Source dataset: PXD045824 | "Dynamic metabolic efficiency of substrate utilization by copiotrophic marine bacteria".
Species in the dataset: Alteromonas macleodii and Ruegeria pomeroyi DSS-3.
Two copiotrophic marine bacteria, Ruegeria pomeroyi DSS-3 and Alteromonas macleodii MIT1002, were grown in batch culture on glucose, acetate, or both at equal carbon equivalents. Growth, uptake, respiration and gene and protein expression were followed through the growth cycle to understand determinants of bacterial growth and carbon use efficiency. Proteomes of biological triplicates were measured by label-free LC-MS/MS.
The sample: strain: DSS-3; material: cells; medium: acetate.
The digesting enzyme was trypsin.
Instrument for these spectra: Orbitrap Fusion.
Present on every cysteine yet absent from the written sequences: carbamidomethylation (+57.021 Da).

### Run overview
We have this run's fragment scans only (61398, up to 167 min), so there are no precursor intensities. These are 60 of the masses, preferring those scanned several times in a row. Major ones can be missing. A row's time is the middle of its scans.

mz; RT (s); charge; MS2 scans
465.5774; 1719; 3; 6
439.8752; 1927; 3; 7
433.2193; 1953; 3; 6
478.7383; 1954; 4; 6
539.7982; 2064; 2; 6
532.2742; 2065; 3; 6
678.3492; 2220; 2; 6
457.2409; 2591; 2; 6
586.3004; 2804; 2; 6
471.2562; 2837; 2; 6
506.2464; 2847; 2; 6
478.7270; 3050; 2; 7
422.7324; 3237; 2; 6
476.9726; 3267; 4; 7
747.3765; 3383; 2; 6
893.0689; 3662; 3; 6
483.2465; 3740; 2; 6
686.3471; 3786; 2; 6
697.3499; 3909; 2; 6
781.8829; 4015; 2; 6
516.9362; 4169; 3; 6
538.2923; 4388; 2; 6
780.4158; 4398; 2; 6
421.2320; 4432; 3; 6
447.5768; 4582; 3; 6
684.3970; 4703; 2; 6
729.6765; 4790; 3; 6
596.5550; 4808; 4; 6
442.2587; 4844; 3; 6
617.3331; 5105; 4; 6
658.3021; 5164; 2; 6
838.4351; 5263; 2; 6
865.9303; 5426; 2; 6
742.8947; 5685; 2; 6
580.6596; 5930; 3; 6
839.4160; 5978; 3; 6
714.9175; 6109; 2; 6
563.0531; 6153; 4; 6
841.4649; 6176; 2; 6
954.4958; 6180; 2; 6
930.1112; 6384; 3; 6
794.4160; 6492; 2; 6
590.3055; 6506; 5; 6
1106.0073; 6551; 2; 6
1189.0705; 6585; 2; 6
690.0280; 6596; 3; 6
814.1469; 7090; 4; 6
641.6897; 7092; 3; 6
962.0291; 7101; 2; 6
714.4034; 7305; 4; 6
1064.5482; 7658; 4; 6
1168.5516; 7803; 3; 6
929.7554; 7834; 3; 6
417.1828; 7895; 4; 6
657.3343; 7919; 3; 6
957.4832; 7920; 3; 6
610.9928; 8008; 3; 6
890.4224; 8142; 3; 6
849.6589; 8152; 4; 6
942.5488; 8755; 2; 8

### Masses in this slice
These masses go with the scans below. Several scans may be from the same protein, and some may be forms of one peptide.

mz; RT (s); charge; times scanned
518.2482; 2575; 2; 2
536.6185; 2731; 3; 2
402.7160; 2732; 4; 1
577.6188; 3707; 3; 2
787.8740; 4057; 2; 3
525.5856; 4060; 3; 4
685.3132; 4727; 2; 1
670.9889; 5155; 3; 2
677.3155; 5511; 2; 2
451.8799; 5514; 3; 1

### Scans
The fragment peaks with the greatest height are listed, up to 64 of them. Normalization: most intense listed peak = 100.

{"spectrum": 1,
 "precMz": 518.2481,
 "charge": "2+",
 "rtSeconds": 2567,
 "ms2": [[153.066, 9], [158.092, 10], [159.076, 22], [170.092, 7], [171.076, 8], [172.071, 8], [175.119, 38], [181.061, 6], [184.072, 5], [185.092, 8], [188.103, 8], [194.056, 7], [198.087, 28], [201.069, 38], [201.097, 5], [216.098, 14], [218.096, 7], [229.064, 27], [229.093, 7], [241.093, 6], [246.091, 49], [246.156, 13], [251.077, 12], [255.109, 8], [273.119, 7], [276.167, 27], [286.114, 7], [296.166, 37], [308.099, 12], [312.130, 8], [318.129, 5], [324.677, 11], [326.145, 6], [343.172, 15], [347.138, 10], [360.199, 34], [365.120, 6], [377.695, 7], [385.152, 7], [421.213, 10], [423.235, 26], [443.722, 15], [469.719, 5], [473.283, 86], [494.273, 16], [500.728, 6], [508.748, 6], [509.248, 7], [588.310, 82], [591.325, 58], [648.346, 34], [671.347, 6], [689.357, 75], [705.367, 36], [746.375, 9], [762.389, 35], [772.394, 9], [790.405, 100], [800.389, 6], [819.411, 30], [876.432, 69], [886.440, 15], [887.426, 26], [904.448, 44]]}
Ranked matches: {"MNTTDINAR": "99%"}
From: Glutamate dehydrogenase (SPO1743, Q5LSM4)
Fragment matches:
  175.119 y1
  246.156 y2
  360.199 y3
  473.283 y4
  588.310 y5
  689.357 y6
  790.405 y7
  904.448 y8
  246.091 b2
  347.138 b3
  158.092 y1-NH3
  343.172 y3-NH3
  671.347 y6-H2O
  772.394 y7-H2O
  886.440 y8-H2O
  887.426 y8-NH3
  443.722 y8-H2O 2+
  229.064 b2-NH3
  218.096 a2
  318.129 internal-TTD
Further peaks fit a co-eluting peptide: GTGGGGGPAFTR, 2+, precursor 517.75. Ions: b2 159.076, b3 216.098, b4 273.119, y2 276.167, y3 423.235, y4 494.273, y5 591.325, y6 648.346, y7 705.367, y8 762.389, y9 819.411, y10 876.432

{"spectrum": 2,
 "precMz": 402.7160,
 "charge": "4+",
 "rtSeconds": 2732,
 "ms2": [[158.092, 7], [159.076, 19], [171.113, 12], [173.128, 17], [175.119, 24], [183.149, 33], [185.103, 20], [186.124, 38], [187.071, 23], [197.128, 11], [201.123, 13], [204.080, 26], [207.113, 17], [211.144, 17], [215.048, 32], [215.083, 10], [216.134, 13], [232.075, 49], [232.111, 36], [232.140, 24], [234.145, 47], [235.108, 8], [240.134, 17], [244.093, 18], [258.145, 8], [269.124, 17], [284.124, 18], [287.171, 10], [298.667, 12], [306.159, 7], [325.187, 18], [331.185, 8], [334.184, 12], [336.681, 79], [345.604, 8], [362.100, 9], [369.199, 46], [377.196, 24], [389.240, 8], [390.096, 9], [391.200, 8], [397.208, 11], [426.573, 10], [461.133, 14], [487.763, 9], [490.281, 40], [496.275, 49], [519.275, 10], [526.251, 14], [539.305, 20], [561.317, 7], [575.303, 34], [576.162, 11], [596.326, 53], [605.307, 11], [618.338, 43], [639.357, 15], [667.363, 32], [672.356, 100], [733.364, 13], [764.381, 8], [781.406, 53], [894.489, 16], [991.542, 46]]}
Ranked matches: {"ACVTGKPLNAGGIHGR": "99%"}
From: Glutamate dehydrogenase (SPO1743, Q5LSM4)
Fragment matches:
  175.119 y1
  232.140 y2
  369.199 y3
  185.103 y3 2+
  539.305 y5
  596.326 y6
  298.667 y6 2+
  667.363 y7
  334.184 y7 2+
  781.406 y8
  894.489 y9
  991.542 y10
  496.275 y10 2+
  331.185 y10 3+
  639.357 y13 2+
  426.573 y13 3+
  232.075 b2
  158.092 y1-NH3
  764.381 y8-NH3
  487.763 y10-NH3 2+
  204.080 a2
  240.134 internal-VTG-H2O
  258.145 internal-VTG
  287.171 internal-TGK
  325.187 internal-PLN

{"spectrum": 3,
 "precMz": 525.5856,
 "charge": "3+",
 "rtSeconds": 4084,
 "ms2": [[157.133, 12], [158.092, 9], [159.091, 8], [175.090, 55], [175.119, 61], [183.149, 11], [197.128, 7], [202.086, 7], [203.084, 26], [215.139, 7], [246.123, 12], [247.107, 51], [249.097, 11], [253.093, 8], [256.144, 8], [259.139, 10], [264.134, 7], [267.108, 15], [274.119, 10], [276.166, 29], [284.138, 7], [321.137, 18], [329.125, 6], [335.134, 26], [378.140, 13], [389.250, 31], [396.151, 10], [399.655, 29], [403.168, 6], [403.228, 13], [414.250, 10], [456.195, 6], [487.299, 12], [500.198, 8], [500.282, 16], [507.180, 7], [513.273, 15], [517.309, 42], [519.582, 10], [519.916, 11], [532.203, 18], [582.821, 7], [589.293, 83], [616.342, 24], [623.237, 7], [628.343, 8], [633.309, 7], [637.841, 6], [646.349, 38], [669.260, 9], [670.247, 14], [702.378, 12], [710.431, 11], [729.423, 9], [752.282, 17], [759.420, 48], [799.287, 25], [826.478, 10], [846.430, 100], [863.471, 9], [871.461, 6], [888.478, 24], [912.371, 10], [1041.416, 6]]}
Ranked matches: {"QYEEHELEQITR": "99%"}
From: Glutamate dehydrogenase (SPO1743, Q5LSM4)
Fragment matches:
  175.119 y1
  276.166 y2
  389.250 y3
  517.309 y4
  646.349 y5
  888.478 y7
  513.273 y8 2+
  158.092 y1-NH3
  259.139 y2-NH3
  500.282 y4-NH3
  628.343 y5-H2O
  633.309 y10-H2O 2+
  274.119 b2-H2O
  532.203 b4-H2O
  669.260 b5-H2O
  670.247 b5-NH3
  335.134 b5-H2O 2+
  799.287 b6-NH3
  399.655 b6-H2O 2+
  912.371 b7-NH3
  456.195 b7-H2O 2+
  1041.416 b8-NH3
  264.134 a2
  519.582 precursor-H2O 3+
  197.128 internal-IT-H2O
  215.139 internal-IT
  249.097 internal-EH-H2O
  267.108 internal-EH
  378.140 internal-EEH-H2O
  396.151 internal-EEH
  519.916 precursor-H2O 3+ M+1

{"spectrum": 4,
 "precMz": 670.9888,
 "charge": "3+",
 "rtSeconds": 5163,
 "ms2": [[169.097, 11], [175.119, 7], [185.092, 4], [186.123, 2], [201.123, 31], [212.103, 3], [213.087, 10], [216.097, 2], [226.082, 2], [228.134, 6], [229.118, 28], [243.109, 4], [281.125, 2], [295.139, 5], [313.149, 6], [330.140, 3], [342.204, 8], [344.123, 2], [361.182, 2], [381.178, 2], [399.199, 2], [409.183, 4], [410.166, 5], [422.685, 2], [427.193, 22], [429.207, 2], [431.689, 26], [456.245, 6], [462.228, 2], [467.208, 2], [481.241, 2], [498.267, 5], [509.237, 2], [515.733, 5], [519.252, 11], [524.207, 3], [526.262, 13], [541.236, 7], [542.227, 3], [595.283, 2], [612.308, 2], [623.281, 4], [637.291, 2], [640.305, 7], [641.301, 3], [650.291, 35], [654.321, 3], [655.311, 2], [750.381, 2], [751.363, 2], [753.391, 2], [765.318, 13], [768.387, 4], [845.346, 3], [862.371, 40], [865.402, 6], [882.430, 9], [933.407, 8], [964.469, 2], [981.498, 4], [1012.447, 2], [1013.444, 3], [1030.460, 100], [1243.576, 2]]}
Ranked matches: {"DLINPSQNVPAPDMGTGER": "99%"}
From: Glutamate dehydrogenase (SPO1743, Q5LSM4)
Fragment matches:
  175.119 y1
  361.182 y3
  462.228 y4
  519.252 y5
  650.291 y6
  765.318 y7
  862.371 y8
  431.689 y8 2+
  933.407 y9
  467.208 y9 2+
  1030.460 y10
  515.733 y10 2+
  1243.576 y12
  229.118 b2
  342.204 b3
  456.245 b4
  768.387 b7
  882.430 b8
  981.498 b9
  845.346 y8-NH3
  422.685 y8-H2O 2+
  1012.447 y10-H2O
  750.381 b7-H2O
  751.363 b7-NH3
  865.402 b8-NH3
  964.469 b9-NH3
  201.123 a2
  169.097 internal-PA
  185.092 internal-PS
  212.103 internal-NP
  213.087 internal-PD
  216.097 internal-SQ
  228.134 internal-IN
  243.109 internal-QN
  295.139 internal-PSQ-H2O
  313.149 internal-PSQ
  330.140 internal-SQN
  381.178 internal-PAPD
  427.193 internal-NPSQ
  429.207 internal-SQNV
  526.262 internal-PSQNV
  1013.444 y10-H2O M+1

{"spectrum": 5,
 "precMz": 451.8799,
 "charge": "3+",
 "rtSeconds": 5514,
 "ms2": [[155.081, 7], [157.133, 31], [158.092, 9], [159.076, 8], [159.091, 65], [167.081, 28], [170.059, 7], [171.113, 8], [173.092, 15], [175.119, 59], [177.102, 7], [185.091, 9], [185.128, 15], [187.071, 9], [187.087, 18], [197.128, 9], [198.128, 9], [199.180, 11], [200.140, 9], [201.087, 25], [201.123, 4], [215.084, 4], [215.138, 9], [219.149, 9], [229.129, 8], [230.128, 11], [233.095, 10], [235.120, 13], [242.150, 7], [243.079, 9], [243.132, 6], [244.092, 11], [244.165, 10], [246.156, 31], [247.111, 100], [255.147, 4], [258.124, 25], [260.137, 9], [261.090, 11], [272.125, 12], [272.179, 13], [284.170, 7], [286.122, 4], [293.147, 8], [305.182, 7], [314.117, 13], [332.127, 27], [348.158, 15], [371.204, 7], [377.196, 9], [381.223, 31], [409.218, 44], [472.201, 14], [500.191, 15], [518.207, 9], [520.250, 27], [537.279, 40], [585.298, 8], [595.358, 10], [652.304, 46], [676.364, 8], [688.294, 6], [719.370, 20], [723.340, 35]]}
Ranked matches: {"EMAWIADQYAR": "99%"}
From: Glutamate dehydrogenase (SPO1743, Q5LSM4)
Fragment matches:
  175.119 y1
  246.156 y2
  409.218 y3
  537.279 y4
  652.304 y5
  723.340 y6
  261.090 b2
  332.127 b3
  518.207 b4
  158.092 y1-NH3
  229.129 y2-NH3
  520.250 y4-NH3
  243.079 b2-H2O
  314.117 b3-H2O
  500.191 b4-H2O
  233.095 a2
  157.133 internal-IA-CO
  159.076 internal-AD-CO
  185.128 internal-IA
  187.071 internal-AD
  230.128 internal-AW-CO
  244.092 internal-DQ
  258.124 internal-AW
  371.204 internal-AWI
  159.091 W immonium

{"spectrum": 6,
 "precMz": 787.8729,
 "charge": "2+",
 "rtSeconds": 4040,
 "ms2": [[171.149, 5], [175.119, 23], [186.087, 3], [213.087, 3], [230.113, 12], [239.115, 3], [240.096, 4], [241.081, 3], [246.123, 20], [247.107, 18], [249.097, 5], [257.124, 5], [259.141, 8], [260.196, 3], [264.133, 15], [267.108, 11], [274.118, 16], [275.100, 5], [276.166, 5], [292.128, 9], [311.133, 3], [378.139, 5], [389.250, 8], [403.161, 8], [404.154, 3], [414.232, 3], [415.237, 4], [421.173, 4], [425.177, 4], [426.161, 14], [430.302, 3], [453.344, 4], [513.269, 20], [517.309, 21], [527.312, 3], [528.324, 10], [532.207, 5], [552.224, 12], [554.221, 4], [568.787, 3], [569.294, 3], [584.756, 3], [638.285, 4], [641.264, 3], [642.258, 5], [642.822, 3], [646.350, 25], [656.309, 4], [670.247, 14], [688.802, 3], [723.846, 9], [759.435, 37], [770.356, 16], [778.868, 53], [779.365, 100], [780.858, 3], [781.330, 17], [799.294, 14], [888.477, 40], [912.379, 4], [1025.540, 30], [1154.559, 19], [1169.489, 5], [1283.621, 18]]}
The same neutral mass as scan 3, in a different charge state. The peaks in common include that scan's y1, y2, y3, y4, y5, y7 and y8 2+.
Ranked matches: {"QYEEHELEQITR": "99%"}
From: Glutamate dehydrogenase (SPO1743, Q5LSM4)
Fragment matches:
  175.119 y1
  276.166 y2
  389.250 y3
  517.309 y4
  646.350 y5
  759.435 y6
  888.477 y7
  1025.540 y8
  513.269 y8 2+
  1283.621 y10
  723.846 y11 2+
  292.128 b2
  421.173 b3
  259.141 y2-NH3
  568.787 y9-H2O 2+
  274.118 b2-H2O
  275.100 b2-NH3
  403.161 b3-H2O
  532.207 b4-H2O
  670.247 b5-NH3
  799.294 b6-NH3
  912.379 b7-NH3
  264.133 a2
  778.868 precursor-H2O 2+
  779.365 precursor-NH3 2+
  239.115 internal-EH-CO
  249.097 internal-EH-H2O
  267.108 internal-EH

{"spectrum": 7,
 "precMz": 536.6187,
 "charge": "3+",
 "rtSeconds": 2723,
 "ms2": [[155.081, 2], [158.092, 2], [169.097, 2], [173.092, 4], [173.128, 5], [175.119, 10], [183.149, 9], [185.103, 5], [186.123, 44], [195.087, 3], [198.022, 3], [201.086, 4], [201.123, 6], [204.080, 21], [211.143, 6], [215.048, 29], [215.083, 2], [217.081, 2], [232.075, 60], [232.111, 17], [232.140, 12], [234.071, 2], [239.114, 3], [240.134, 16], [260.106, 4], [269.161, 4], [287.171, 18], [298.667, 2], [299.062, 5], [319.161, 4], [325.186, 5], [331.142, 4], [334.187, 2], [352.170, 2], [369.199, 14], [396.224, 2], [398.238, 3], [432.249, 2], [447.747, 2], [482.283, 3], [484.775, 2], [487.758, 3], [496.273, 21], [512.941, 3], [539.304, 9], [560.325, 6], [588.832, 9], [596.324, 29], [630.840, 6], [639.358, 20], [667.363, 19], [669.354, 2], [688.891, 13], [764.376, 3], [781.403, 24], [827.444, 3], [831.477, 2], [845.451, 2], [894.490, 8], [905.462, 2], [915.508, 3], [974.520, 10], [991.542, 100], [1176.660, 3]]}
The same neutral mass as scan 2, at another charge and at about the same time. Recurring here: that scan's y6 2+, y7, y7 2+, y8, y9, y10, y10 2+ and y13 2+.
Ranked matches: {"ACVTGKPLNAGGIHGR": "99%"}
From: Glutamate dehydrogenase (SPO1743, Q5LSM4)
Fragment matches:
  175.119 y1
  232.140 y2
  369.199 y3
  185.103 y3 2+
  482.283 y4
  539.304 y5
  596.324 y6
  298.667 y6 2+
  667.363 y7
  334.187 y7 2+
  781.403 y8
  894.490 y9
  447.747 y9 2+
  991.542 y10
  496.273 y10 2+
  560.325 y11 2+
  1176.660 y12
  588.832 y12 2+
  639.358 y13 2+
  688.891 y14 2+
  512.941 y15 3+
  232.075 b2
  331.142 b3
  827.444 b8
  158.092 y1-NH3
  352.170 y3-NH3
  764.376 y8-NH3
  974.520 y10-NH3
  487.758 y10-NH3 2+
  630.840 y13-NH3 2+
  204.080 a2
  173.128 internal-VT-CO
  183.149 internal-PL-CO
  186.123 internal-GK
  195.087 internal-HG
  201.123 internal-VT
  211.143 internal-PL
  232.111 internal-CV-CO
  260.106 internal-CV
  269.161 internal-TGK-H2O
  287.171 internal-TGK
  325.186 internal-PLN
  396.224 internal-PLNA

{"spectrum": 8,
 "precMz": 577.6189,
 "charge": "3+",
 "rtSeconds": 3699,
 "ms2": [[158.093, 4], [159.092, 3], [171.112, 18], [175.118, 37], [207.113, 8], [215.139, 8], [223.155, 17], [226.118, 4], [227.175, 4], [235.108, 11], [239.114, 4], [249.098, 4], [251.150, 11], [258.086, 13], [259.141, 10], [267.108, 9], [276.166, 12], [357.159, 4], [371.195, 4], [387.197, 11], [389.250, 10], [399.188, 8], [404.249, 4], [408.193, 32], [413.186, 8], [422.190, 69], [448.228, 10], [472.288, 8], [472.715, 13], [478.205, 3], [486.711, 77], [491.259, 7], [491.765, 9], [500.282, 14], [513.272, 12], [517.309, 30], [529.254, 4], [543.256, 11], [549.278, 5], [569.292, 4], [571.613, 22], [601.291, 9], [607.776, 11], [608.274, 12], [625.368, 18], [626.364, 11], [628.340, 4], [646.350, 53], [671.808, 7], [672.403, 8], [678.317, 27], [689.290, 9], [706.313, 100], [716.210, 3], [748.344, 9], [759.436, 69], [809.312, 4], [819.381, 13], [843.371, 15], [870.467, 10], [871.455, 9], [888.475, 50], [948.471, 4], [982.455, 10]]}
Compared with scan 3, this peptide measures about 156.10 Da heavier. Recurring here: that scan's y1, y2, y3, y4, y5, y7 and y8 2+.
Ranked matches: {"RQYEEHELEQITR": "99%"}
From: Glutamate dehydrogenase (SPO1743, Q5LSM4)
Fragment matches:
  175.118 y1
  276.166 y2
  389.250 y3
  517.309 y4
  646.350 y5
  759.436 y6
  888.475 y7
  513.272 y8 2+
  448.228 b3
  706.313 b5
  843.371 b6
  422.190 b6 2+
  486.711 b7 2+
  543.256 b8 2+
  607.776 b9 2+
  671.808 b10 2+
  158.093 y1-NH3
  259.141 y2-NH3
  500.282 y4-NH3
  628.340 y5-H2O
  870.467 y7-H2O
  871.455 y7-NH3
  689.290 b5-NH3
  413.186 b6-H2O 2+
  678.317 a5
  571.613 precursor-H2O 3+
  215.139 internal-IT
  239.114 internal-EH-CO
  249.098 internal-EH-H2O
  267.108 internal-EH
  371.195 internal-LEQ
  608.274 b9 2+ M+1

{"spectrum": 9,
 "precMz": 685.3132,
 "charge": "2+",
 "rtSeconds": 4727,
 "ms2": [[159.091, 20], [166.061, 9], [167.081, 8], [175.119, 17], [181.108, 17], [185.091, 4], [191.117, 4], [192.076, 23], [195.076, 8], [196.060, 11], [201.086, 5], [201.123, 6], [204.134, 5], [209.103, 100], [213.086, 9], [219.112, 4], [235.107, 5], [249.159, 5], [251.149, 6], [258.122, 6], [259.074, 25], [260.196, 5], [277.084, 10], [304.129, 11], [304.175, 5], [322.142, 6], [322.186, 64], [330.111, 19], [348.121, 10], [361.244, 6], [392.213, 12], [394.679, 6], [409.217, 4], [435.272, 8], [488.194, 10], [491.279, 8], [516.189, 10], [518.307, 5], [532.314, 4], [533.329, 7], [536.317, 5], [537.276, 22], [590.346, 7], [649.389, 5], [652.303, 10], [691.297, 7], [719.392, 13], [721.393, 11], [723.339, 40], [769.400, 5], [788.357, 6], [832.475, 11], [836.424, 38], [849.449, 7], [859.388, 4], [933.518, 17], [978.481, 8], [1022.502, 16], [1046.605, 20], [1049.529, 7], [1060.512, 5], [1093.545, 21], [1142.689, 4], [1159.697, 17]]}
Compared with scan 5, the neutral mass is about 15.99 Da heavier. Shared peaks include scan 5's y1, y3, y4, y5 and y6. Moved by the same mass: scan 5's b2 to 277.084, b3 to 348.121.
Ranked matches: {"EM(+15.99)AWIADQYAR": "99%"}
From: Glutamate dehydrogenase (SPO1743, Q5LSM4)
Fragment matches:
  175.119 y1
  409.217 y3
  537.276 y4
  652.303 y5
  723.339 y6
  836.424 y7
  1022.502 y8
  1093.545 y9
  277.084 b2
  348.121 b3
  213.086 b2-CH4SO
  259.074 b2-H2O
  330.111 b3-H2O
  516.189 b4-H2O
  159.091 W immonium
Further peaks fit a co-eluting peptide: AHLLTIGETATIK, 2+, precursor 684.40. Ions: b2 209.103, y2 260.196, b3 322.186, y3 361.244, b4 435.272, y5 533.329, b5 536.317, y7 719.392, y8 832.475, y9 933.518, y10 1046.605, y11 1159.697

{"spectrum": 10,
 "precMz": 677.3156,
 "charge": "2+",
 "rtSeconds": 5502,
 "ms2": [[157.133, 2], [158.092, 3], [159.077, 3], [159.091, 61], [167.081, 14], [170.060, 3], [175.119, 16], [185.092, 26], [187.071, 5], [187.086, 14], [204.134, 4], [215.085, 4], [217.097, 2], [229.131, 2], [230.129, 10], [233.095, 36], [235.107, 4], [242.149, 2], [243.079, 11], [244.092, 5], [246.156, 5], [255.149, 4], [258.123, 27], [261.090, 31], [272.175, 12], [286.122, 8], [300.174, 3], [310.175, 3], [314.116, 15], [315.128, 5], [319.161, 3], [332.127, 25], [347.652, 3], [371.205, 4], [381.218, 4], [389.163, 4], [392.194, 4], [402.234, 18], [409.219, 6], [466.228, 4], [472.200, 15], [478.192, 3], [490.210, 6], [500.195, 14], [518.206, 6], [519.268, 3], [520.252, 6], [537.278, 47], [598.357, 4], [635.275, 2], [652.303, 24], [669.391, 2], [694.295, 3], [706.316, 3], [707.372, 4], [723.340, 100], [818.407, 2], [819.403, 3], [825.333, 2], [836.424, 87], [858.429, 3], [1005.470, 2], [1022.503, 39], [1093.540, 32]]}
Same neutral mass as scan 5, in a different charge state and at about the same time. Recurring here: that scan's b3, b4, y1, y2, y3, y4, y5 and y6.
Ranked matches: {"EMAWIADQYAR": "99%"}
From: Glutamate dehydrogenase (SPO1743, Q5LSM4)
Fragment matches:
  175.119 y1
  246.156 y2
  409.219 y3
  537.278 y4
  652.303 y5
  723.340 y6
  836.424 y7
  1022.503 y8
  1093.540 y9
  261.090 b2
  332.127 b3
  518.206 b4
  158.092 y1-NH3
  229.131 y2-NH3
  392.194 y3-NH3
  519.268 y4-H2O
  520.252 y4-NH3
  635.275 y5-NH3
  706.316 y6-NH3
  818.407 y7-H2O
  819.403 y7-NH3
  1005.470 y8-NH3
  243.079 b2-H2O
  314.116 b3-H2O
  500.195 b4-H2O
  233.095 a2
  490.210 a4
  159.077 internal-AD-CO
  187.071 internal-AD
  230.129 internal-AW-CO
  235.107 internal-YA
  244.092 internal-DQ
  258.123 internal-AW
  315.128 internal-ADQ
  371.205 internal-AWI
  389.163 internal-MAW
  478.192 internal-ADQY
  159.091 W immonium

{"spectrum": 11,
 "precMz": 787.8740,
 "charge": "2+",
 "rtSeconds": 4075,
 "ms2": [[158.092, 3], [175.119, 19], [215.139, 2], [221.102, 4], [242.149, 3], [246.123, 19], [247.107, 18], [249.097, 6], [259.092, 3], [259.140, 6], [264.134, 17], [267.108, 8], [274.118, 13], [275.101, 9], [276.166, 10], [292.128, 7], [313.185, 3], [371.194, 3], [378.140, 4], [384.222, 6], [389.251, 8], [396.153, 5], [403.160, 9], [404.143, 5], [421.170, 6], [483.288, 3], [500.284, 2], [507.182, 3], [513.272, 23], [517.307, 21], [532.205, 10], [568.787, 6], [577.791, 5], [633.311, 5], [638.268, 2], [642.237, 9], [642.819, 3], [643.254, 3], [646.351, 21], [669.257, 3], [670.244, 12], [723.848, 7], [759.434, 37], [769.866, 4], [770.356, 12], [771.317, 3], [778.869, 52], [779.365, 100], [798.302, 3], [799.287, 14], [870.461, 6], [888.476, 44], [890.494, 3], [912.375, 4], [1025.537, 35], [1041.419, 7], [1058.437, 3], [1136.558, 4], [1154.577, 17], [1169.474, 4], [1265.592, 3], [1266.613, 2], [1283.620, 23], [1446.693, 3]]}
Same neutral mass as scan 3, at another charge and at about the same time. Recurring here: that scan's y1, y2, y3, y4, y5, y7 and y8 2+.
Ranked matches: {"QYEEHELEQITR": "99%"}
From: Glutamate dehydrogenase (SPO1743, Q5LSM4)
Fragment matches:
  175.119 y1
  276.166 y2
  389.251 y3
  517.307 y4
  646.351 y5
  759.434 y6
  888.476 y7
  1025.537 y8
  513.272 y8 2+
  1154.577 y9
  577.791 y9 2+
  1283.620 y10
  1446.693 y11
  723.848 y11 2+
  292.128 b2
  421.170 b3
  1058.437 b8
  158.092 y1-NH3
  259.140 y2-NH3
  500.284 y4-NH3
  870.461 y7-H2O
  1136.558 y9-H2O
  568.787 y9-H2O 2+
  633.311 y10-H2O 2+
  274.118 b2-H2O
  275.101 b2-NH3
  403.160 b3-H2O
  404.143 b3-NH3
  532.205 b4-H2O
  669.257 b5-H2O
  670.244 b5-NH3
  798.302 b6-H2O
  799.287 b6-NH3
  912.375 b7-NH3
  1041.419 b8-NH3
  1169.474 b9-NH3
  264.134 a2
  778.869 precursor-H2O 2+
  779.365 precursor-NH3 2+
  215.139 internal-IT
  242.149 internal-QI
  249.097 internal-EH-H2O
  259.092 internal-EE
  267.108 internal-EH
  371.194 internal-LEQ
  378.140 internal-EEH-H2O
  396.153 internal-EEH

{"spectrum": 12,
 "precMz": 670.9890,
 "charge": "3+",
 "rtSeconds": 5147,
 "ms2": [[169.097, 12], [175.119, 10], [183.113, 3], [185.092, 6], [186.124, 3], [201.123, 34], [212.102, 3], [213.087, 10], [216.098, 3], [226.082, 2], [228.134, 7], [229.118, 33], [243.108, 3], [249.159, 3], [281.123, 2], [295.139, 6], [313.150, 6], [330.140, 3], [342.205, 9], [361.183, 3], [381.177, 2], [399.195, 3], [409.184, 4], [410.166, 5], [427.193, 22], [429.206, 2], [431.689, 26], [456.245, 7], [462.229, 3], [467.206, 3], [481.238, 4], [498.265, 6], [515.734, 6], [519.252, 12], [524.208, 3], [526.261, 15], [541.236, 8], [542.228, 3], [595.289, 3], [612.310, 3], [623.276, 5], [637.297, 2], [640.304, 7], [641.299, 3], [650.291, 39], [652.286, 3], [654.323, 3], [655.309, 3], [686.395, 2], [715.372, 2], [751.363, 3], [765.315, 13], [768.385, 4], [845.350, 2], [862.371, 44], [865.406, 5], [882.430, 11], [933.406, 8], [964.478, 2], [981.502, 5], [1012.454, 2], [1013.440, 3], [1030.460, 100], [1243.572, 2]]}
The same precursor as scan 4 and at about the same time. The peaks in common include scan 4's y7, y8, y8 2+, y9, y9 2+, y10, y10 2+ and y12.
Ranked matches: {"DLINPSQNVPAPDMGTGER": "99%"}
From: Glutamate dehydrogenase (SPO1743, Q5LSM4)
Fragment matches:
  175.119 y1
  361.183 y3
  462.229 y4
  519.252 y5
  650.291 y6
  765.315 y7
  862.371 y8
  431.689 y8 2+
  933.406 y9
  467.206 y9 2+
  1030.460 y10
  515.734 y10 2+
  1243.572 y12
  229.118 b2
  342.205 b3
  456.245 b4
  768.385 b7
  882.430 b8
  981.502 b9
  845.350 y8-NH3
  1012.454 y10-H2O
  1013.440 y10-NH3
  751.363 b7-NH3
  865.406 b8-NH3
  964.478 b9-NH3
  201.123 a2
  169.097 internal-PA
  185.092 internal-PS
  212.102 internal-NP
  213.087 internal-PD
  216.098 internal-SQ
  228.134 internal-IN
  243.108 internal-QN
  295.139 internal-PSQ-H2O
  313.150 internal-PSQ
  330.140 internal-SQN
  381.177 internal-PAPD
  427.193 internal-NPSQ
  429.206 internal-SQNV
  526.261 internal-PSQNV

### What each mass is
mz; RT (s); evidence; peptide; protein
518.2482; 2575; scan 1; MNTTDINAR; Glutamate dehydrogenase (Q5LSM4)
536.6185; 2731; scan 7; ACVTGKPLNAGGIHGR; Glutamate dehydrogenase (Q5LSM4)
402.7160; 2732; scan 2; ACVTGKPLNAGGIHGR; Glutamate dehydrogenase (Q5LSM4)
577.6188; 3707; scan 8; RQYEEHELEQITR; Glutamate dehydrogenase (Q5LSM4)
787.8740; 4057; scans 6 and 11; QYEEHELEQITR; Glutamate dehydrogenase (Q5LSM4)
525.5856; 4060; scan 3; QYEEHELEQITR; Glutamate dehydrogenase (Q5LSM4)
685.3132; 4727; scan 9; EM(+15.99)AWIADQYAR; Glutamate dehydrogenase (Q5LSM4)
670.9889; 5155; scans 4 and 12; DLINPSQNVPAPDMGTGER; Glutamate dehydrogenase (Q5LSM4)
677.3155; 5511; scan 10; EMAWIADQYAR; Glutamate dehydrogenase (Q5LSM4)
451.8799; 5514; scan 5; EMAWIADQYAR; Glutamate dehydrogenase (Q5LSM4)

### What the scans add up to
- Scans 1, 2, 3, 4, 5, 6, 7, 8, 9, 10, 11 and 12: 6 peptides of Glutamate dehydrogenase (SPO1743, Q5LSM4). These scans cover residues 115-127 and 137-191 of its 476 residues.